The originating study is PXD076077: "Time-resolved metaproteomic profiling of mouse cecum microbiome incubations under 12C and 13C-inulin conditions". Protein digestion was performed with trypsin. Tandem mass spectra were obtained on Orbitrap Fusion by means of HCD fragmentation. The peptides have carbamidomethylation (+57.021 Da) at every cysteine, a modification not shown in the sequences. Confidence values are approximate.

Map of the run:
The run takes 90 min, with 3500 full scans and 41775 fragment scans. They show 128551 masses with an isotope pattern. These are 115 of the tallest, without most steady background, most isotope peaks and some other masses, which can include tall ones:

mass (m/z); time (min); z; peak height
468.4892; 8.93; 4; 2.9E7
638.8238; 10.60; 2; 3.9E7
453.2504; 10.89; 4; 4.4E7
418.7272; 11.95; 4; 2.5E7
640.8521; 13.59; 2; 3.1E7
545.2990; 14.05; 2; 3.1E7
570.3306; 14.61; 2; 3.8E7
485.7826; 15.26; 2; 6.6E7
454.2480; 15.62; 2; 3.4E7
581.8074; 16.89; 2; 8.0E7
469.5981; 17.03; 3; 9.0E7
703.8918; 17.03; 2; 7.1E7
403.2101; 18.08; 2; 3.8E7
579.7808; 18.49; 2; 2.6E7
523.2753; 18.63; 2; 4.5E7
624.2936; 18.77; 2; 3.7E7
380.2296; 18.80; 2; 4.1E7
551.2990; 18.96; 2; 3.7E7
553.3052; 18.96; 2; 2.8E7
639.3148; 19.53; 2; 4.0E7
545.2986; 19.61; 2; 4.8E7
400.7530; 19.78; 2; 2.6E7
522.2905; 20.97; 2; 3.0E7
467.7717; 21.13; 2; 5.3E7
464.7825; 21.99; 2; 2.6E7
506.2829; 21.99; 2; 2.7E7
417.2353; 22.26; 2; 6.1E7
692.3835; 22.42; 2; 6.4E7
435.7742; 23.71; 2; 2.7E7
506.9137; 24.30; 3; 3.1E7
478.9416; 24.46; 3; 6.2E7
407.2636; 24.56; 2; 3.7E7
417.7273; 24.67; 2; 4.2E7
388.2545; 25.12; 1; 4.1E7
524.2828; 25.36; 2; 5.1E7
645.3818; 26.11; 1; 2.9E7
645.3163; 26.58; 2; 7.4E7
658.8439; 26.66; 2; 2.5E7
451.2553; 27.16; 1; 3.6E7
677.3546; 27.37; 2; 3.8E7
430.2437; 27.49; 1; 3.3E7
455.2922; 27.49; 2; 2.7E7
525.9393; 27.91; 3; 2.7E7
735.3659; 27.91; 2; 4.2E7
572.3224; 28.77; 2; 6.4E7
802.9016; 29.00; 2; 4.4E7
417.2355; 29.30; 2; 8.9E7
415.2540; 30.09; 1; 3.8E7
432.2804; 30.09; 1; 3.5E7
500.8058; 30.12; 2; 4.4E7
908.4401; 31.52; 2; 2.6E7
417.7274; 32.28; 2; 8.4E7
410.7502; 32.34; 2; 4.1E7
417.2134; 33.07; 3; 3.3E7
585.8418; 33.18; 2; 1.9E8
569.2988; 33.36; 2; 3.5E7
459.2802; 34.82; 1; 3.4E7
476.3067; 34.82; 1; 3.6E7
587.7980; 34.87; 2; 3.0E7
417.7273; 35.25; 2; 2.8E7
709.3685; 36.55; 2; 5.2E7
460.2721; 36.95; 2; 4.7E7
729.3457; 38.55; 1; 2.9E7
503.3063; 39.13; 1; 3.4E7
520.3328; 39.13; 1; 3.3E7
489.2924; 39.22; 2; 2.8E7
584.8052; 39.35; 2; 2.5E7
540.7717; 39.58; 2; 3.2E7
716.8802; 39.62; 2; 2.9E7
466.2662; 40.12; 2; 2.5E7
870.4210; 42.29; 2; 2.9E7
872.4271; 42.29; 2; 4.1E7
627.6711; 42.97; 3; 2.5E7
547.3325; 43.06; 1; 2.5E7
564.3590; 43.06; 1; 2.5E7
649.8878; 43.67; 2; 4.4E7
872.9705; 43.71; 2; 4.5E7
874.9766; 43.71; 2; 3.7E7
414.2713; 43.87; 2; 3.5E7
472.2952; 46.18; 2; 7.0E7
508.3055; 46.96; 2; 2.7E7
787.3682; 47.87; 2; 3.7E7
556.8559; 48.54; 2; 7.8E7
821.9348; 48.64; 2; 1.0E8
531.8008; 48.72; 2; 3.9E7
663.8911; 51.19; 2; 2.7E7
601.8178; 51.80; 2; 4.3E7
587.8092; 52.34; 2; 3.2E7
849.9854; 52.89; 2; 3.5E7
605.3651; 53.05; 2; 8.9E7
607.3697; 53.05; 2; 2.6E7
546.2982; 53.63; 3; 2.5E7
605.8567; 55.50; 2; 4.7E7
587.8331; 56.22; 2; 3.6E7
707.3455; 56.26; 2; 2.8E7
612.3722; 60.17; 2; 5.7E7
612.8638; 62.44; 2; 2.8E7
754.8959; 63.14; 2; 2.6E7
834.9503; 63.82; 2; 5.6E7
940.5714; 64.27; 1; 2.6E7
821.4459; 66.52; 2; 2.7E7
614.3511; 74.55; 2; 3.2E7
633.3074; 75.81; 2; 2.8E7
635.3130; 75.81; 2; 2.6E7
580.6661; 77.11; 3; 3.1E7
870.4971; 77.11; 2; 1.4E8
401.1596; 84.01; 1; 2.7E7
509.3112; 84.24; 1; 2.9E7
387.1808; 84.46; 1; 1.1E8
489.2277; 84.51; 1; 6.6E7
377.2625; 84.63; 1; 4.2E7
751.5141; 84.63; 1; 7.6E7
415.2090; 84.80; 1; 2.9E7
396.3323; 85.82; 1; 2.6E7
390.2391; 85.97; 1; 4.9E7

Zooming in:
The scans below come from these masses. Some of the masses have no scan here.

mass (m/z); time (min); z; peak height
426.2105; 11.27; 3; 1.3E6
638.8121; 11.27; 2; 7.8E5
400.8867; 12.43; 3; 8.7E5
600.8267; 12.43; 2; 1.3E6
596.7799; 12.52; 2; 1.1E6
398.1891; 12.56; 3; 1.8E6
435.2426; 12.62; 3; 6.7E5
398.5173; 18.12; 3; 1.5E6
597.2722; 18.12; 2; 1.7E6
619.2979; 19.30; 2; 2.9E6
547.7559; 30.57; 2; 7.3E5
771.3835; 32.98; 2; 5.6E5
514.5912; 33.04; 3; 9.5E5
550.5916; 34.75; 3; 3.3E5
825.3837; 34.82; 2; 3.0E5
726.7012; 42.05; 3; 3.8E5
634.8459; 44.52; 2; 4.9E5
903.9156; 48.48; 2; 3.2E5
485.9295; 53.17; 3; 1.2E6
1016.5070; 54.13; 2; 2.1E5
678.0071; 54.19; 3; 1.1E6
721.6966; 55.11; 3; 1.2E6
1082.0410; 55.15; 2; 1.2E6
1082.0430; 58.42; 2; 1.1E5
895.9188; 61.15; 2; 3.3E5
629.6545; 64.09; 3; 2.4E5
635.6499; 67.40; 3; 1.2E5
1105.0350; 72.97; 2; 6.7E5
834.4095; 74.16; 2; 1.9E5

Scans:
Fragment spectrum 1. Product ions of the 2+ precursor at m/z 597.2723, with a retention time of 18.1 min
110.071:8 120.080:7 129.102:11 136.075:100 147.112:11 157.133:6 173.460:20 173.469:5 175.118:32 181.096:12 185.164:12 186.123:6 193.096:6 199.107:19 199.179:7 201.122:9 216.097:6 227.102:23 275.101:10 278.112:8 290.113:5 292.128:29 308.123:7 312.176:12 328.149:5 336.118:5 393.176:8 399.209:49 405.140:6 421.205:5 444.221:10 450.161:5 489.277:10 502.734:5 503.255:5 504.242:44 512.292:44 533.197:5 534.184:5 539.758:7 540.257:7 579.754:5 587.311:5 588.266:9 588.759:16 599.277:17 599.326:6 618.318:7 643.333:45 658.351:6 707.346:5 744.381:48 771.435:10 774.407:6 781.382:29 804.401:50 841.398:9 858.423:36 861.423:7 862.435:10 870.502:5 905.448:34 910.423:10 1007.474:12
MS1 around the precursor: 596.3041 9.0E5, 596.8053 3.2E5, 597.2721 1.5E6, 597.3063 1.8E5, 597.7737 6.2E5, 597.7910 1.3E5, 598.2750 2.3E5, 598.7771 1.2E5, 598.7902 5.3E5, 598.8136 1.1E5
Marked peaks:
imm. Y	136.075
y3	399.209
y6	744.381
y5	643.333
y4	512.292
y7	858.423
y1	175.118
prec-17(2+)	588.759
y2	312.176
y7-17	841.398
prec-18(2+)	588.266
int IS	201.122
int YN	278.112
imm. H	110.071
y9(2+) 13C	540.257
a3	308.123
y9(2+)	539.758
int NT	216.097
b5-17	534.184
y7-17(2+)	421.205
y8-17(2+)	502.734
b5-18	533.197
b4	450.161
b3	336.118
Candidate sequences: {"N(deam)GYNTMISHR": "99%"}

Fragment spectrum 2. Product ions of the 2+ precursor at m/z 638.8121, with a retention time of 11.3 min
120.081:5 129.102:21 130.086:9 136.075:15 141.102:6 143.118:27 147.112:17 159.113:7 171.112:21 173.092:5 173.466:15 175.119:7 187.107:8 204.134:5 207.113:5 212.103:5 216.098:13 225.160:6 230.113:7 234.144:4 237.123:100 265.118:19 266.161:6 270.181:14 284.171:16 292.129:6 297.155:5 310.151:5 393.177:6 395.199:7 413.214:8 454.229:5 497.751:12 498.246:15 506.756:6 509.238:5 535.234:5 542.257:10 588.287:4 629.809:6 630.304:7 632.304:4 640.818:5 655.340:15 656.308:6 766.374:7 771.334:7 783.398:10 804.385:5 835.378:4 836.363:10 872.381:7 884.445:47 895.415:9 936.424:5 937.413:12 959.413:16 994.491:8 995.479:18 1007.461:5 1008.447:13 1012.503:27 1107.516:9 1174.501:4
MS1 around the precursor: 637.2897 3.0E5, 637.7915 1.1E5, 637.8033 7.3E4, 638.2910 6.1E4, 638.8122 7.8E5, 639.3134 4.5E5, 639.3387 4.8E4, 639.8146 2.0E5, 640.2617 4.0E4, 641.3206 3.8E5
Marked peaks:
a2	237.123
y7	884.445
y8	1012.503
y1-18	129.102
b2	265.118
y8-17	995.479
y1	147.112
y2	284.171
y8-17(2+)	498.246
y5	655.340
imm. Y	136.075
y8-18(2+)	497.751
y4	542.257
y6	783.398
y1-17	130.086
y3	413.214
y8-18	994.491
y6-17	766.374
int QT	230.113
y3-18	395.199
prec-17(2+)	630.304
y8(2+)	506.756
y2-18	266.161
int YQ	292.129
b3	393.177
prec-18(2+)	629.809
int QT-18	212.103
int LEEH	509.238
y9(2+)	588.287
Candidate sequences: {"TYQTQLEEHK": "99%"}

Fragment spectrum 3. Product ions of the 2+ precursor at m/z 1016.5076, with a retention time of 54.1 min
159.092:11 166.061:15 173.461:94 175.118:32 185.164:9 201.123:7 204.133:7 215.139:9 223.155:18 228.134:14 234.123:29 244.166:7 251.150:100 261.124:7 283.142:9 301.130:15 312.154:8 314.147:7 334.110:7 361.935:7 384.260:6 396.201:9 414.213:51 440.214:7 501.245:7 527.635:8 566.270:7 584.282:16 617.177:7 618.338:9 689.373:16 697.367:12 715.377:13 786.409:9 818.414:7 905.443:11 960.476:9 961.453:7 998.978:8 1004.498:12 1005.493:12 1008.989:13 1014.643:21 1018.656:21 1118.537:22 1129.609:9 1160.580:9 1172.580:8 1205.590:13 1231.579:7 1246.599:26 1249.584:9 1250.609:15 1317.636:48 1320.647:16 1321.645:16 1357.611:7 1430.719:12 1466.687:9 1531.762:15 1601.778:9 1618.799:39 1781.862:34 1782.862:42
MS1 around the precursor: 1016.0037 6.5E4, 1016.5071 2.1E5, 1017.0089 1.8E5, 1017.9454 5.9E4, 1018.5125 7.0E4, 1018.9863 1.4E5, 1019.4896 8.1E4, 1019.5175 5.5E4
Marked peaks:
b2	251.150
b3	414.213
y11	1317.636
y15 13C	1782.862
y14	1618.799
y15	1781.862
y1	175.118
y10	1246.599
y9	1118.537
a2	223.155
b5-18	584.282
y6	689.373
int HY	301.130
y13	1531.762
b6	715.377
y8 13C	1005.493
b6-18	697.367
y12	1430.719
y8	1004.498
imm. W	159.092
y5	618.338
b7	786.409
y14-17	1601.778
int TI	215.139
b3-18	396.201
b4	501.245
int AQN	314.147
y7	818.414
y3-17	384.260
Candidate sequences: {"LHYSTIAQNWEAGCIIR": "99%"}

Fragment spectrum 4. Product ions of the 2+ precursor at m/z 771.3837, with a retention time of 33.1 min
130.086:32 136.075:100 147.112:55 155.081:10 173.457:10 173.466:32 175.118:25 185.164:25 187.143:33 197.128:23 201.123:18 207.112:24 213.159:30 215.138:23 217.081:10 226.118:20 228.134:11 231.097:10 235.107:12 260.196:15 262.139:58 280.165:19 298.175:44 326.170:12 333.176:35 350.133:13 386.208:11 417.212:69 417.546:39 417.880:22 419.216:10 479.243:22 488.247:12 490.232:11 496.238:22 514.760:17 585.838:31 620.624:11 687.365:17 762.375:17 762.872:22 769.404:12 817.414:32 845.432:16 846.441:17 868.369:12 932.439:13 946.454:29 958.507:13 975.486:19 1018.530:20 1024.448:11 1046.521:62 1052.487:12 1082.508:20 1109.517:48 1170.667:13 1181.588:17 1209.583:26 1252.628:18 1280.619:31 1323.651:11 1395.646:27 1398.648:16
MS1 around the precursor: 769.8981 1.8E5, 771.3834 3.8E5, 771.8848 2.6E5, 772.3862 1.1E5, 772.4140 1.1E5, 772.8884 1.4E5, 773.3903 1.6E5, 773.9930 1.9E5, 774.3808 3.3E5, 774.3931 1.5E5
Marked peaks:
imm. Y	136.075
b10	1046.521
y2	262.139
y1	147.112
y3	333.176
y1-17	130.086
b12	1280.619
b13	1395.646
b11	1209.583
b9-18(2+)	479.243
y4	496.238
prec-17(2+)	762.872
a10	1018.530
b9	975.486
a12	1252.628
b10-18(2+)	514.760
prec-18(2+)	762.375
a11	1181.588
int YAD	350.133
b9(2+)	488.247
Candidate sequences: {"RPGFSESLTAYADK": "90%"}

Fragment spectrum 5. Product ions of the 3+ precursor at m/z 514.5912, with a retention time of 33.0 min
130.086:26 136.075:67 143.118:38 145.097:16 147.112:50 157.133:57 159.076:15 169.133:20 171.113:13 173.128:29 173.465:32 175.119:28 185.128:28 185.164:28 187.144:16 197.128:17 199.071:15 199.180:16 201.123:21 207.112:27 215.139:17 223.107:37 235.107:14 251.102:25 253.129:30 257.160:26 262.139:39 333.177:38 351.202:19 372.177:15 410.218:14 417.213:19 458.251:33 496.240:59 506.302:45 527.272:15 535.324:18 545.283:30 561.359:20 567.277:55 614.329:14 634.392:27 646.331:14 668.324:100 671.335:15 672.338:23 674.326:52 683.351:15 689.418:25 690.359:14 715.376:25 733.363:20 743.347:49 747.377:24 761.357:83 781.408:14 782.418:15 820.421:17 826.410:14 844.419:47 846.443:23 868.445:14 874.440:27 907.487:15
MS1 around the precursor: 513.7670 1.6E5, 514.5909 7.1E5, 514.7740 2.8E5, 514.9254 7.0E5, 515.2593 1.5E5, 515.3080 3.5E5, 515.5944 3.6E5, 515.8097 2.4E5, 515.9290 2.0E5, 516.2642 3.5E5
The same neutral mass as scan 4, at another charge and at about the same time. Shared peaks include that scan's y1, y2, y3 and y4.
Marked peaks:
y6	668.324
b7	761.357
imm. Y	136.075
y4	496.240
y5	567.277
b6	674.326
y1	147.112
b7-18	743.347
y2	262.139
y3	333.177
b4	458.251
b5	545.283
int SL-28	173.128
b8	874.440
int FS-28	207.112
y1-17	130.086
a8	846.443
int SL	201.123
a7	733.363
int LT	215.139
int LT-18	197.128
int LT-28	187.144
b7-18(2+)	372.177
b5-18	527.272
a6	646.331
y7	781.408
int FS	235.107
y8	868.445
Candidate sequences: {"RPGFSESLTAYADK": "99%"}

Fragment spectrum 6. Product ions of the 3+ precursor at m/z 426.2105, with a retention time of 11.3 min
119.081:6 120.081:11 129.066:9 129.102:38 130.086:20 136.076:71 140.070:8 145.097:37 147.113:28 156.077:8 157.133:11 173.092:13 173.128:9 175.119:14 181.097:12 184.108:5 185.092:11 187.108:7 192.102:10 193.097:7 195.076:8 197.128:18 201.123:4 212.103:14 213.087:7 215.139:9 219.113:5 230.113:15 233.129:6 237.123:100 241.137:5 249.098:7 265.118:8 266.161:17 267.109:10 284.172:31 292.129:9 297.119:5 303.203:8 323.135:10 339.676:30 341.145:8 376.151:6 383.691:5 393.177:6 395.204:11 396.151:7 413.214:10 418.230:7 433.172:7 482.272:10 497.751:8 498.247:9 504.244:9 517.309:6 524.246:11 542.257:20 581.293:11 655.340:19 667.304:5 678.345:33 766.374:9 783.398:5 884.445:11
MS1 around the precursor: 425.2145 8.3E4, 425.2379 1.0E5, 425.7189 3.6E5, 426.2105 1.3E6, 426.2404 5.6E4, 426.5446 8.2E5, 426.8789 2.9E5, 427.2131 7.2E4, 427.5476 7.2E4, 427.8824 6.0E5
Same neutral mass as scan 2, in a different charge state and at about the same time. Recurring here: that scan's b3, y1, y2, y3, y4, y5, y6 and y7.
Marked peaks:
a2	237.123
imm. Y	136.076
y1-18	129.102
y2	284.172
y1	147.113
y4	542.257
y1-17	130.086
y5	655.340
y2-18	266.161
int QT	230.113
int QT-18	212.103
y7	884.445
y3-18	395.204
y4-18	524.246
y3	413.214
int EH	267.109
y8-17(2+)	498.247
y6-17	766.374
int YQ	292.129
b2	265.118
y8-18(2+)	497.751
int EEH	396.151
int EH-18	249.098
b3-17	376.151
b3	393.177
y6-17(2+)	383.691
y6	783.398
Candidate sequences: {"TYQTQLEEHK": "99%"}

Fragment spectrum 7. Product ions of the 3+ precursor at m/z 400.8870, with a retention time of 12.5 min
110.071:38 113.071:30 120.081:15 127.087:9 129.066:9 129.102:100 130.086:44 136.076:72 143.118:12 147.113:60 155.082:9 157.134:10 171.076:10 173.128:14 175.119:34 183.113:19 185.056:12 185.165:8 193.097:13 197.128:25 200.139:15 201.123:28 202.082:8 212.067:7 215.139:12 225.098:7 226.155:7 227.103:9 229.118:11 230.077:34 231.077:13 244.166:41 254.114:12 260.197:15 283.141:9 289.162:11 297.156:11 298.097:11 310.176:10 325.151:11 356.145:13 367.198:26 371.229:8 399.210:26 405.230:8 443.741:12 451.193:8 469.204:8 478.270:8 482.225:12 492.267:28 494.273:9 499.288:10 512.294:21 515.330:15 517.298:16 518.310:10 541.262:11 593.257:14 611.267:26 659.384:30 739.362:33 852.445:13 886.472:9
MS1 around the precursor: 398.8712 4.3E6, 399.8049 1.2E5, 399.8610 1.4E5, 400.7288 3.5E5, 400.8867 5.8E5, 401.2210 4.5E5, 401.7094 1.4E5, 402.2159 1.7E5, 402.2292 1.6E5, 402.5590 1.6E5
Marked peaks:
y1-18	129.102
y1	147.113
y1-17	130.086
y4	517.298
y2	260.197
y4-18	499.288
b3-17	310.176
y3-17	371.229
Candidate sequences: {"KTPEEVEQLK": "90%"}

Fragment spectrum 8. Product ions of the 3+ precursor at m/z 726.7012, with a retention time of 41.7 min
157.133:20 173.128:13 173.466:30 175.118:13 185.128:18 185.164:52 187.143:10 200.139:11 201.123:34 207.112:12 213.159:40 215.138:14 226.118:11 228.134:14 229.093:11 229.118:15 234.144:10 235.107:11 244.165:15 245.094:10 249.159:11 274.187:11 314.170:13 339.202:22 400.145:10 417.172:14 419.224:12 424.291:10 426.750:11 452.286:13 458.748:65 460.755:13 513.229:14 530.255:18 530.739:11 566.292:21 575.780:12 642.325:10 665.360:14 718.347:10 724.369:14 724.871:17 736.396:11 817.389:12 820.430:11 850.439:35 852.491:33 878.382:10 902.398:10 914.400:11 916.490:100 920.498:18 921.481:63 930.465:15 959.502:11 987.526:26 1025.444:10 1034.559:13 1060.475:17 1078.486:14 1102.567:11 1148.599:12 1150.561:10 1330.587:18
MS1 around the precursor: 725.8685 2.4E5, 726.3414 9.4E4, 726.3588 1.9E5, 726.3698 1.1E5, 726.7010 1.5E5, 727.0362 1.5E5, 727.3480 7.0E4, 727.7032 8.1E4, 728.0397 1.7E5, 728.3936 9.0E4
Marked peaks:
y8	916.490
y8(2+)	458.748
a2	185.164
b2	213.159
y8-64	852.491
y9	987.526
b11-18	1060.475
b11	1078.486
y8-64(2+)	426.750
int PM(ox)VNAL	642.325
Candidate sequences: {"IVSAGSCTTNSLAPM(ox)VNALQK": "60%"}

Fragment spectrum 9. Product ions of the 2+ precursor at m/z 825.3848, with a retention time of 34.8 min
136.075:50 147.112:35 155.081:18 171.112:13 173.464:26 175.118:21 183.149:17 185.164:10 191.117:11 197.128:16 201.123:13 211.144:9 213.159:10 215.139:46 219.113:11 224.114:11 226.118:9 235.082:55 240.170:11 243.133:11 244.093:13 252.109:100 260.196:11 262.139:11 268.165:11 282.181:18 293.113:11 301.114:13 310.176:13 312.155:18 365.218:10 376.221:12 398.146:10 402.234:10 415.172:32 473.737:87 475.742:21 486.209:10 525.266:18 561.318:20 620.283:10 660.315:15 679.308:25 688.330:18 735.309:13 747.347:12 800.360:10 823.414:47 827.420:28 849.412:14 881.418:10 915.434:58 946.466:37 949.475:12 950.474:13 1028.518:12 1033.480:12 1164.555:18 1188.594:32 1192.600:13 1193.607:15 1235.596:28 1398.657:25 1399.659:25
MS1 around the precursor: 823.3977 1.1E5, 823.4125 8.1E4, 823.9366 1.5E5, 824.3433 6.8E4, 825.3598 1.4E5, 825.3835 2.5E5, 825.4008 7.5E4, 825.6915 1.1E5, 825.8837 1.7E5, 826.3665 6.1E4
Marked peaks:
b2	252.109
y7-18(2+)	473.737
b2-17	235.082
imm. Y	136.075
y7-18	946.466
y1	147.112
b3	415.172
y10	1235.596
y11 13C	1399.659
y11	1398.657
y4	525.266
y9	1164.555
y5	688.330
y2	310.176
int EY	293.113
a2	224.114
b3-17	398.146
b4	486.209
Candidate sequences: {"NHYAAEYIYNTYK": "99%"}

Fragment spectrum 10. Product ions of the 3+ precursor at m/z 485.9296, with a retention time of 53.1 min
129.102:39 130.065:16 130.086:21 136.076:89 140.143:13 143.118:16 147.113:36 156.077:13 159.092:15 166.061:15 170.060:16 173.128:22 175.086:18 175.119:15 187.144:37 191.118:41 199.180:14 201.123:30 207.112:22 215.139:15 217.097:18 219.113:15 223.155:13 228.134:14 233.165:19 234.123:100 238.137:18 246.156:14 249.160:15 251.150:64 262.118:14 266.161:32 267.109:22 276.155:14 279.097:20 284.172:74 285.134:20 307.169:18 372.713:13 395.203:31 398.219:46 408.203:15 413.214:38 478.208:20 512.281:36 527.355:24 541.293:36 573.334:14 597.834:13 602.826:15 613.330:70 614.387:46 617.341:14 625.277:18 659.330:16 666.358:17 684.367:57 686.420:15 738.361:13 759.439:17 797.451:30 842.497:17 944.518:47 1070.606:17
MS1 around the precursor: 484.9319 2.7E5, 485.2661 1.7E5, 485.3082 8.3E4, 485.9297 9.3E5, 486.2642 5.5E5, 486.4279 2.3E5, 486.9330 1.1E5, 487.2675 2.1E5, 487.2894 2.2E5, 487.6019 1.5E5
Marked peaks:
a2	234.123
y2	284.172
y5	613.330
y6	684.367
y8	944.518
int FLH	398.219
y1-18	129.102
y3	413.214
y9(2+)	541.293
y1	147.113
y4	512.281
y2-18	266.161
y3-18	395.203
y7	797.451
y3(2+)	207.112
y1-17	130.086
y5(2+)	307.169
y6-18	666.358
b5	659.330
b2	262.118
y10(2+)	597.834
Candidate sequences: {"NFLHFLATVEHK": "99%"}

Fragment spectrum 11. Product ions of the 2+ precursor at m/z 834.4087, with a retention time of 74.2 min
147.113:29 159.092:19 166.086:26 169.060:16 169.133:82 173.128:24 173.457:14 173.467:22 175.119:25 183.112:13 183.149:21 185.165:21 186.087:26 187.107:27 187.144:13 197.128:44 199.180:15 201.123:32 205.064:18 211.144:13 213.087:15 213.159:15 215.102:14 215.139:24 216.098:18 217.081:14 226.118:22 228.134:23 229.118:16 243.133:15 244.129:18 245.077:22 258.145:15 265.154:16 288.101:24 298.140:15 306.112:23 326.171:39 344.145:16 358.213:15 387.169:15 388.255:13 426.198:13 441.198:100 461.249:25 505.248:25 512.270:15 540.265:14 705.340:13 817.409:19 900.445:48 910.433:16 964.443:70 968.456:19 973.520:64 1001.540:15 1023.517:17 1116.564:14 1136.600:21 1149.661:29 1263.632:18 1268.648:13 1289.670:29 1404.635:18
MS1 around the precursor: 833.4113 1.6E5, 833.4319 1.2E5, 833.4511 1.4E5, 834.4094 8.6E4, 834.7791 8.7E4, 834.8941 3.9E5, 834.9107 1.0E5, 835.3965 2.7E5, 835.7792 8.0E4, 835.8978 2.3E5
Marked peaks:
y1	147.113
y3	461.249
b3-18	288.101
b3	306.112
imm. W	159.092
y10	1263.632
b2	205.064
y8	1001.540
y2-17	258.145
b4-18	387.169
y9	1116.564
Candidate sequences: {"GM(ox)TVFDGLQEIWQK": "90%"}

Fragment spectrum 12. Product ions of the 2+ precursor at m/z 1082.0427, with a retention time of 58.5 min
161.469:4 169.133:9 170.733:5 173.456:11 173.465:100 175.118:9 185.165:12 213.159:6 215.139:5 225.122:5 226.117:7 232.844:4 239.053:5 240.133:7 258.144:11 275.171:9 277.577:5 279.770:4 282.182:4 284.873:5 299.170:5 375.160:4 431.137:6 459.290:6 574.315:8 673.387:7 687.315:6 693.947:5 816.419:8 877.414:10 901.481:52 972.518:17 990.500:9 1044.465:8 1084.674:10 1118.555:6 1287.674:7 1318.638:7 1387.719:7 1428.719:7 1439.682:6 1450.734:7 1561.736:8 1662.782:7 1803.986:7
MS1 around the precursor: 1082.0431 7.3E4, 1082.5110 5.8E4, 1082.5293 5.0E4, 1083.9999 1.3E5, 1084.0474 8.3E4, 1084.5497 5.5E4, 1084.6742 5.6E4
Marked peaks:
y8	901.481
y9	972.518
a2	185.165
y2-17	258.144
b9	877.414
y2	275.171
y5	574.315
y13	1387.719
y6	673.387
y4	459.290
b2	213.159
b3-18	282.182
Candidate sequences: {"IVSAGSCTTNSLAPMVN(deam)ALQK": "90%"}

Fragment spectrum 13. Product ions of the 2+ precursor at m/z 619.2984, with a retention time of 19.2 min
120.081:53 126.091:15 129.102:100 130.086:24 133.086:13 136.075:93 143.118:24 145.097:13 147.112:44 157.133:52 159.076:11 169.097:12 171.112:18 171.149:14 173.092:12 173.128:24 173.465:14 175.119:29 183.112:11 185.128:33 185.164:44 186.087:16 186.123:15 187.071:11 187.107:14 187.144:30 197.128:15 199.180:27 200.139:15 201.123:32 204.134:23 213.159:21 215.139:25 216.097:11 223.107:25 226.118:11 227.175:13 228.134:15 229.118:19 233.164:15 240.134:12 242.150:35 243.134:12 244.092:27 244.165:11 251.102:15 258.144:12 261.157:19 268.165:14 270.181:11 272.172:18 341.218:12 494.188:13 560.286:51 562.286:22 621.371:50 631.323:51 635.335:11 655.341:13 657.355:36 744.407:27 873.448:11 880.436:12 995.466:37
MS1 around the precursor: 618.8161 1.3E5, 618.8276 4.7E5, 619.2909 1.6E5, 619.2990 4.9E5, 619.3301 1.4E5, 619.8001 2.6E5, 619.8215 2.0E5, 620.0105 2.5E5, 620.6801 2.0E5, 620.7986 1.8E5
Marked peaks:
y1-18	129.102
imm. Y	136.075
y6	631.323
y5	560.286
y1	147.112
y7	744.407
a2	223.107
y1-17	130.086
y2	261.157
b2	251.102
b4	494.188
int APA	240.134
y8	873.448
Candidate sequences: {"YSNEIAPAMNK": "99%"}

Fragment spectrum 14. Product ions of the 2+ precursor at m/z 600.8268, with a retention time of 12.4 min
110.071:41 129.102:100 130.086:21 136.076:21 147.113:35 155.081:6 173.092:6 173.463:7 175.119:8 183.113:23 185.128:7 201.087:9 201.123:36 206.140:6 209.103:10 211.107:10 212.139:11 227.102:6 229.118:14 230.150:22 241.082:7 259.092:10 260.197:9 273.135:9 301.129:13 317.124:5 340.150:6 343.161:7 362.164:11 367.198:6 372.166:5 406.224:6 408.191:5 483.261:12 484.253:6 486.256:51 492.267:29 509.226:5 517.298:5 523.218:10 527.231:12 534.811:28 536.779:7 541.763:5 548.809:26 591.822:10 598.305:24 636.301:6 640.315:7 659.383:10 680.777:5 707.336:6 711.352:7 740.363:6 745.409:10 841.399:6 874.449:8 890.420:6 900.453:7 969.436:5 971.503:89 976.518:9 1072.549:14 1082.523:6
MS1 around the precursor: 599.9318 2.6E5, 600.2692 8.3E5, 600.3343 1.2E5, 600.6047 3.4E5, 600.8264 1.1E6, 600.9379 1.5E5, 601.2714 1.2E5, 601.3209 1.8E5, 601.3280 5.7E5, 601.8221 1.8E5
Same neutral mass as scan 7, in a different charge state and at about the same time. Shared peaks include that scan's y1, y2 and y4.
Marked peaks:
y1-18	129.102
y8	971.503
y8(2+)	486.256
y1	147.113
b2	230.150
y1-17	130.086
y9	1072.549
b2-18	212.139
prec-18(2+)	591.822
y6	745.409
y2	260.197
y7	874.449
y9(2+)	536.779
y4	517.298
Candidate sequences: {"KTPEEVEQLK": "99%"}

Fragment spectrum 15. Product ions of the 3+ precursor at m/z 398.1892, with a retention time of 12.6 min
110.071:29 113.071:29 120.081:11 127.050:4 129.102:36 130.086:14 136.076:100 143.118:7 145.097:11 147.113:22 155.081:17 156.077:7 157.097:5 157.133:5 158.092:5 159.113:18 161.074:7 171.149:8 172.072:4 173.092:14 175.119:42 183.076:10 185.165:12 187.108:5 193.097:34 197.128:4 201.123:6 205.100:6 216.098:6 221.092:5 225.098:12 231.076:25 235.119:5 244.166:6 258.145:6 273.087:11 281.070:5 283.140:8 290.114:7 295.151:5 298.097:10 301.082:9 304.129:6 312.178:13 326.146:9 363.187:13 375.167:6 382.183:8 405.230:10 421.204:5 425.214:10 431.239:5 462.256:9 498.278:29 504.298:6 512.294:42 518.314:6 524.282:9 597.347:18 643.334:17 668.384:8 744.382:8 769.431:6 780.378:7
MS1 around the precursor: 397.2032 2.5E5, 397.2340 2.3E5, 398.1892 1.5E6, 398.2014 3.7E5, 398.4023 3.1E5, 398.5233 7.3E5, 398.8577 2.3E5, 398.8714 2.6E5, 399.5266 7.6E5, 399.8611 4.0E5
Compared with scan 1, the neutral mass is about 0.98 Da lighter. The peaks in common include that scan's y1, y2, y4, y5 and y6.
Marked peaks:
imm. Y	136.076
y4	512.294
y1	175.119
imm. H	110.071
y5	643.334
y2	312.178
y3-17	382.183
y6	744.382
y1-17	158.092
y2-17	295.151
y7-17(2+)	421.204
b2	172.072
Candidate sequences: {"NGYNTMISHR": "99%"}
Likely co-fragmented peptide: EAGYTAVVSHR (3+, m/z 397.20): y4 498.278, y5 597.347, y6 668.384, y7 769.431

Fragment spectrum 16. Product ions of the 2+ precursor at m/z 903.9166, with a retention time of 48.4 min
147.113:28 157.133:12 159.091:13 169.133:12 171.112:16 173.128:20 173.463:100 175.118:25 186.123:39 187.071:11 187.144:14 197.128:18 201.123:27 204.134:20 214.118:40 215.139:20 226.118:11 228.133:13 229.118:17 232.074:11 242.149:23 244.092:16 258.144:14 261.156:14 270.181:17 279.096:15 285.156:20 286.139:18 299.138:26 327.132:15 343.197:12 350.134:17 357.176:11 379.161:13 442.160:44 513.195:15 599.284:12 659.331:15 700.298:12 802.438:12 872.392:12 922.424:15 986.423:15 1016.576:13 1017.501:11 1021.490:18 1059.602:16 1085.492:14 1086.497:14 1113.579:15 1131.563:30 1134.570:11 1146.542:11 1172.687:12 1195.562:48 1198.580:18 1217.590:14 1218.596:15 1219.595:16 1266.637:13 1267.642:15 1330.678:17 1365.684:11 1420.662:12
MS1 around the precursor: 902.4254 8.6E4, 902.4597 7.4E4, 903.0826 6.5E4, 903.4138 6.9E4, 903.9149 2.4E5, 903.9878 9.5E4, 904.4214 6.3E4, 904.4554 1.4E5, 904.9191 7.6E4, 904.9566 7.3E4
Marked peaks:
y10	1195.562
b3	442.160
y10-64	1131.563
y1	147.113
a2	299.138
b2	327.132
b4	513.195
y2	261.156
y5	700.298
y12	1365.684
Candidate sequences: {"YYDAVPEVAVEYM(ox)NK": "99%"}
Likely co-fragmented peptide: SYQVIAESSALPAVCGR (2+, m/z 904.45): y1 175.118, b3 379.161, y6 659.331, y12 1217.590, y13 1330.678

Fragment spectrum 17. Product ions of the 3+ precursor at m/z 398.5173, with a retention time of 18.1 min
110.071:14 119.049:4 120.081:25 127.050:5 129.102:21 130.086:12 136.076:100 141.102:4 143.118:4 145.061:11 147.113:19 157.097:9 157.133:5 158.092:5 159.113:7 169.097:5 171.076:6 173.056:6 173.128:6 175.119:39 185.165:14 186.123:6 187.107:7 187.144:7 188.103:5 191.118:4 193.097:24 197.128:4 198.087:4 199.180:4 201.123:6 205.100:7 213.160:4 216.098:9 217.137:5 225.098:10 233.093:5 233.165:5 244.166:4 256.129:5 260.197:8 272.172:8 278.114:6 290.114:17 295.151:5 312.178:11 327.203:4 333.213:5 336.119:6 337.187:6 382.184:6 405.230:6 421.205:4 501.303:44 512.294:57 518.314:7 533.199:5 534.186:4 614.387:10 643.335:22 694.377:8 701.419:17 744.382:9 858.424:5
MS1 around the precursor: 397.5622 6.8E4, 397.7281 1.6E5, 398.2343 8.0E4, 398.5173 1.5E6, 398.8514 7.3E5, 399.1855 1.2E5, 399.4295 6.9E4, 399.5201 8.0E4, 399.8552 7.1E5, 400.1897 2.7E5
The same neutral mass as scan 1, at another charge and at about the same time. Recurring here: that scan's b3, y1, y2, y4, y5, y6 and y7.
Marked peaks:
imm. Y	136.076
y4	512.294
y1	175.119
y5	643.335
imm. H	110.071
a2	145.061
y2	312.178
int SH	225.098
y6	744.382
int NT	216.098
int TM-28	205.100
y3-17	382.184
b3	336.119
int YN	278.114
b2	173.056
int IS	201.123
int IS-28	173.128
y2-17	295.151
int TM	233.093
b5-18	533.199
int NT-28	188.103
y7	858.424
y1-17	158.092
int NT-18	198.087
b5-17	534.186
y7-17(2+)	421.205
Candidate sequences: {"N(deam)GYNTMISHR": "95%"}

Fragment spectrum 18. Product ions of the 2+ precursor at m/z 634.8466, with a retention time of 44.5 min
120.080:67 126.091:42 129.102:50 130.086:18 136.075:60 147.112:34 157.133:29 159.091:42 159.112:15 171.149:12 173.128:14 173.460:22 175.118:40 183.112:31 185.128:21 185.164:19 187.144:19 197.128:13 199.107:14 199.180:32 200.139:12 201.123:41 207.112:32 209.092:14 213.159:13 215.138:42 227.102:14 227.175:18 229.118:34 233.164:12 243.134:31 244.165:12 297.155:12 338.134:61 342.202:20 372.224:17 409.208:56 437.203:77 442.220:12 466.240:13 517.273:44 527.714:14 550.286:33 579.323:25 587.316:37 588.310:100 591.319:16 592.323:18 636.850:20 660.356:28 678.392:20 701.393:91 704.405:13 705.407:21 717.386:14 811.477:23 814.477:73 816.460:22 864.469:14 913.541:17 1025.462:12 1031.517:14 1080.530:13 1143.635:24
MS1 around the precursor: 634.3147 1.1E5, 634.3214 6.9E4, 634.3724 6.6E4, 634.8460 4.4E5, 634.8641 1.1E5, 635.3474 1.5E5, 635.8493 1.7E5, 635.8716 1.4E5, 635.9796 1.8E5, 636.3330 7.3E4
Marked peaks:
y6	588.310
y7	701.393
b4-18	437.203
y8	814.477
b3-18	338.134
y5	517.273
y1	175.118
b5-18	550.286
int EVL	342.202
y9	913.541
b2	227.102
b2-18	209.092
a2	199.107
Candidate sequences: {"EPEVLIAGGLDR": "99%"}

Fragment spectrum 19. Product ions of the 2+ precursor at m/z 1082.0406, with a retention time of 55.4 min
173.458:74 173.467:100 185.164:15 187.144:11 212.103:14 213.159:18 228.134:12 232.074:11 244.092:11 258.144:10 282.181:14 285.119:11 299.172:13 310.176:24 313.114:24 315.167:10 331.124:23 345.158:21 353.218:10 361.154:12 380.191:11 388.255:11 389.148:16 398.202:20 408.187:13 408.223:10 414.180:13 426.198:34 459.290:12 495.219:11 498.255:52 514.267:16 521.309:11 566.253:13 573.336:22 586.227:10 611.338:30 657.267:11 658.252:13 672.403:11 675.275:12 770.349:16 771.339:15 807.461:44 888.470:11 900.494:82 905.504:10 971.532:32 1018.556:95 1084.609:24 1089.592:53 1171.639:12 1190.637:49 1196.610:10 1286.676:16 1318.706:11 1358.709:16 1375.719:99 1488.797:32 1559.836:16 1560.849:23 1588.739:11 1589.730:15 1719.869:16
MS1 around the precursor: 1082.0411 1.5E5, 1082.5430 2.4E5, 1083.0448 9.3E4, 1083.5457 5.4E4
Marked peaks:
y8	900.494
y9	971.532
y10	1084.609
y5	573.336
int MVN	345.158
b2	213.159
y12	1286.676
a2	185.164
b3-18	282.181
int NAL	299.172
y11	1171.639
y4	459.290
y3	388.255
y6	672.403
b4-18	353.218
int VSAG	315.167
y2-17	258.144
Candidate sequences: {"IVSAGSCTTN(deam)SLAPMVNALQK": "90%"}

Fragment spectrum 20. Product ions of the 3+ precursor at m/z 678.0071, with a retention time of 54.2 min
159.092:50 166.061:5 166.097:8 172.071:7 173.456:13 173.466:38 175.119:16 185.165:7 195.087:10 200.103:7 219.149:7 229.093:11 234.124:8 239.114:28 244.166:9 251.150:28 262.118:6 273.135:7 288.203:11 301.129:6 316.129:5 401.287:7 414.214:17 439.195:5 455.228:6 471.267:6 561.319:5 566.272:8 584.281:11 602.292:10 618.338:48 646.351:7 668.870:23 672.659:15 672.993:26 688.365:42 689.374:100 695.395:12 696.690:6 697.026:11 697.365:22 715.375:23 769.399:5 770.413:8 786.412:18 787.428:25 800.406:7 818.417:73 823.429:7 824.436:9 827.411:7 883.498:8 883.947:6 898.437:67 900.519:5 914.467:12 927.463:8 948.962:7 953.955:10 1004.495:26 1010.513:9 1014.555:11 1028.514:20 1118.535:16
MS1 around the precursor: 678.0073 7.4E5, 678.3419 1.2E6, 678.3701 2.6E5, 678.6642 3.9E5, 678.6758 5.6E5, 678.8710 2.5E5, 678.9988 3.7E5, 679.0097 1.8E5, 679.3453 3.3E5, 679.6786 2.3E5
The same neutral mass as scan 3, at another charge and at about the same time. Shared peaks include that scan's b6, b7, y1, y5, y6, y7, y8 and y9.
Marked peaks:
y6	689.374
y7	818.417
imm. W	159.092
y5	618.338
b2	251.150
y8	1004.495
b6	715.375
b6-18	697.365
b9	1028.514
b7	786.412
b3	414.214
y1	175.119
y9	1118.535
b8	914.467
y2	288.203
b5-18	584.281
b5	602.292
b9-18	1010.513
int HY-28	273.135
y7-18	800.406
int AQ	200.103
y3	401.287
int HY	301.129
int WE	316.129
y4	561.319
Candidate sequences: {"LHYSTIAQNWEAGCIIR": "99%"}

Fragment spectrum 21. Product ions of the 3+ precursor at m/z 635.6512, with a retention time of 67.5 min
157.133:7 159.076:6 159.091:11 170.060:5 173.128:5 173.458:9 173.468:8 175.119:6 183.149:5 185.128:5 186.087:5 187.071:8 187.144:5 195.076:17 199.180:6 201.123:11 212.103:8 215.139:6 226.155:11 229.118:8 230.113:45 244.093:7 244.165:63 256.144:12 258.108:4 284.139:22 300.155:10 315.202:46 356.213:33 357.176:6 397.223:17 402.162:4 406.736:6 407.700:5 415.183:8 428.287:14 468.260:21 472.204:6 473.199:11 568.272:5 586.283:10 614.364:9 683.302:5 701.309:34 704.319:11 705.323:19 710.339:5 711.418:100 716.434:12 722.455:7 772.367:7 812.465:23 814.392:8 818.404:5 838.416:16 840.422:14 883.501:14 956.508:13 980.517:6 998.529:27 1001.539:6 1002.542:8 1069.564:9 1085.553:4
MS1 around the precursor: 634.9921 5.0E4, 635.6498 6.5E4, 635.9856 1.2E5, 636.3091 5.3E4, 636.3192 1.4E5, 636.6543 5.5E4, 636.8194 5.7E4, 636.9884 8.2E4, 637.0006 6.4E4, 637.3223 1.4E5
Marked peaks:
y6	711.418
y2	244.165
y3	315.202
b2	230.113
b7	701.309
y6(2+)	356.213
y7	812.465
int PW	284.139
int PWIA	468.260
int PWI	397.223
y16(2+)	838.416
y4	428.287
y8	883.501
int PW-28	256.144
imm. W	159.091
b5	473.199
int ID-28	201.123
y2-18	226.155
b6	586.283
int DAI	300.155
y5	614.364
int DA	187.071
b8	814.392
int ID	229.118
int DAID	415.183
b2-18	212.103
int GDA	244.093
int AI-28	157.133
y7(2+)	406.736
int GDAI	357.176
int DA-28	159.076
int AI	185.128
int QG	186.087
b6-18	568.272
b7-18	683.302
b4	402.162
Candidate sequences: {"TQGDAIDLADATPWIAPK + a sodium ion in place of a proton (+21.982 Da) (site open)": "90%"}

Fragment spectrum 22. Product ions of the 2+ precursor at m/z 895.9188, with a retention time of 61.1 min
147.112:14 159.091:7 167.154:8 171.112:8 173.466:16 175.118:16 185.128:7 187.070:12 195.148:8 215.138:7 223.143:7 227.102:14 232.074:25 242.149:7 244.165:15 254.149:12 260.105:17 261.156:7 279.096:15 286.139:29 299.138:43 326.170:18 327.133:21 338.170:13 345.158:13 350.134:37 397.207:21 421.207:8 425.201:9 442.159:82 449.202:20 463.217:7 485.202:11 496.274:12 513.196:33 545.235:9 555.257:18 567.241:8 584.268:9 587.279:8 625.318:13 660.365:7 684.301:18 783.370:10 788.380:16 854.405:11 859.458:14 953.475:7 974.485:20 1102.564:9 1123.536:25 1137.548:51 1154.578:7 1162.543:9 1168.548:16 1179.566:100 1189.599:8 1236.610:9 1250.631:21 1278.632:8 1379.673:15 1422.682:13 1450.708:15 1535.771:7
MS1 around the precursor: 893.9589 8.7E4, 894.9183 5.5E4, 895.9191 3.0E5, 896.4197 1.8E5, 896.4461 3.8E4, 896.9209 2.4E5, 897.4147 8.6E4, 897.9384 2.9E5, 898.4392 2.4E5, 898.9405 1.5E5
Relative to scan 16, this peptide measures about 16.00 Da lighter. Shared peaks include that scan's b2, b3, b4, y1 and y2. Moved by the same mass: scan 16's y5 to 684.301, y10 to 1179.566.
Marked peaks:
y10	1179.566
b3	442.159
a2	299.138
int YDA	350.134
b4	513.196
int DAV	286.139
b2	327.133
int AVPE	397.207
int YDAV	449.202
y4	555.257
y5	684.301
int VPE	326.170
y1	147.112
int PEVAVE	625.318
int PEVAV	496.274
a4	485.202
y7	854.405
y6	783.370
y10-17	1162.543
y11	1278.632
y8	953.475
y2	261.156
int AVEY	463.217
Candidate sequences: {"YYDAVPEVAVEYMNK": "99%"}

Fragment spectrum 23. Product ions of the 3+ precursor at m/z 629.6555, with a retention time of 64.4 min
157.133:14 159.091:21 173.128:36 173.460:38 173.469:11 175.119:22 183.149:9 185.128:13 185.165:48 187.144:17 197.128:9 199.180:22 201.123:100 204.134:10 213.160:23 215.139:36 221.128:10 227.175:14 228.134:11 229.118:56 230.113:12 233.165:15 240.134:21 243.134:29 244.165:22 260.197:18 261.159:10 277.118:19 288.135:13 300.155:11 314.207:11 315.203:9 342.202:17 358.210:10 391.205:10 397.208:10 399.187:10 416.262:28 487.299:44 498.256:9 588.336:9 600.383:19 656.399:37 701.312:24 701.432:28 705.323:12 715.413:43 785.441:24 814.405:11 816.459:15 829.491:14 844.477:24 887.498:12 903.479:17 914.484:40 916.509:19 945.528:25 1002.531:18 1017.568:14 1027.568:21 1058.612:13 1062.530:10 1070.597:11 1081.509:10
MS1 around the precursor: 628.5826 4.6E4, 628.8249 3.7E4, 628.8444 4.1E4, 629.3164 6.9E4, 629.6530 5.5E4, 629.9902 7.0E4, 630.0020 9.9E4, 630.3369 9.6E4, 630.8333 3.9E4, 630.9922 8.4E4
Marked peaks:
y6	715.413
b7	701.312
y2	244.165
imm. W	159.091
y9	1002.531
y7	816.459
b2	230.113
y8	887.498
b8	814.405
y6(2+)	358.210
y3	315.203
Candidate sequences: {"TQGDAIDLADATPW(kyn)IAPK": "40%"}

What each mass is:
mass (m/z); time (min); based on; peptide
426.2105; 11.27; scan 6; TYQTQLEEHK
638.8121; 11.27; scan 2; TYQTQLEEHK
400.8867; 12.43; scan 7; KTPEEVEQLK
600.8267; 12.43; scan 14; KTPEEVEQLK
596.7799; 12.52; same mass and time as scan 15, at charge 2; NGYNTMISHR
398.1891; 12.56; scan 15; NGYNTMISHR
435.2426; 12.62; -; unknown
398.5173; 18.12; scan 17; N(deam)GYNTMISHR
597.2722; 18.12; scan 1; N(deam)GYNTMISHR
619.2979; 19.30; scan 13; YSNEIAPAMNK
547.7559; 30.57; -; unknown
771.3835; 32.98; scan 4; RPGFSESLTAYADK
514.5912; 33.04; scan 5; RPGFSESLTAYADK
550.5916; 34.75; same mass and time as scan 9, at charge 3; NHYAAEYIYNTYK
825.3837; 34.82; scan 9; NHYAAEYIYNTYK
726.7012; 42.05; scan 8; IVSAGSCTTNSLAPM(ox)VNALQK (uncertain)
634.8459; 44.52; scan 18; EPEVLIAGGLDR
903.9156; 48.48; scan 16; YYDAVPEVAVEYM(ox)NK
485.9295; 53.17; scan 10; NFLHFLATVEHK
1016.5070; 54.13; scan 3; LHYSTIAQNWEAGCIIR
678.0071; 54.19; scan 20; LHYSTIAQNWEAGCIIR
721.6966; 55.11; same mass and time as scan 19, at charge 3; IVSAGSCTTN(deam)SLAPMVNALQK
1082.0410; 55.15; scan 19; IVSAGSCTTN(deam)SLAPMVNALQK
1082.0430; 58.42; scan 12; IVSAGSCTTNSLAPMVN(deam)ALQK
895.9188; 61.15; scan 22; YYDAVPEVAVEYMNK
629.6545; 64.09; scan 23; TQGDAIDLADATPW(kyn)IAPK (only a guess)
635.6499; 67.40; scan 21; TQGDAIDLADATPWIAPK plus a sodium ion in place of a proton (+21.982 Da), site not determined
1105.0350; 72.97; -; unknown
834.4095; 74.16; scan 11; GM(ox)TVFDGLQEIWQK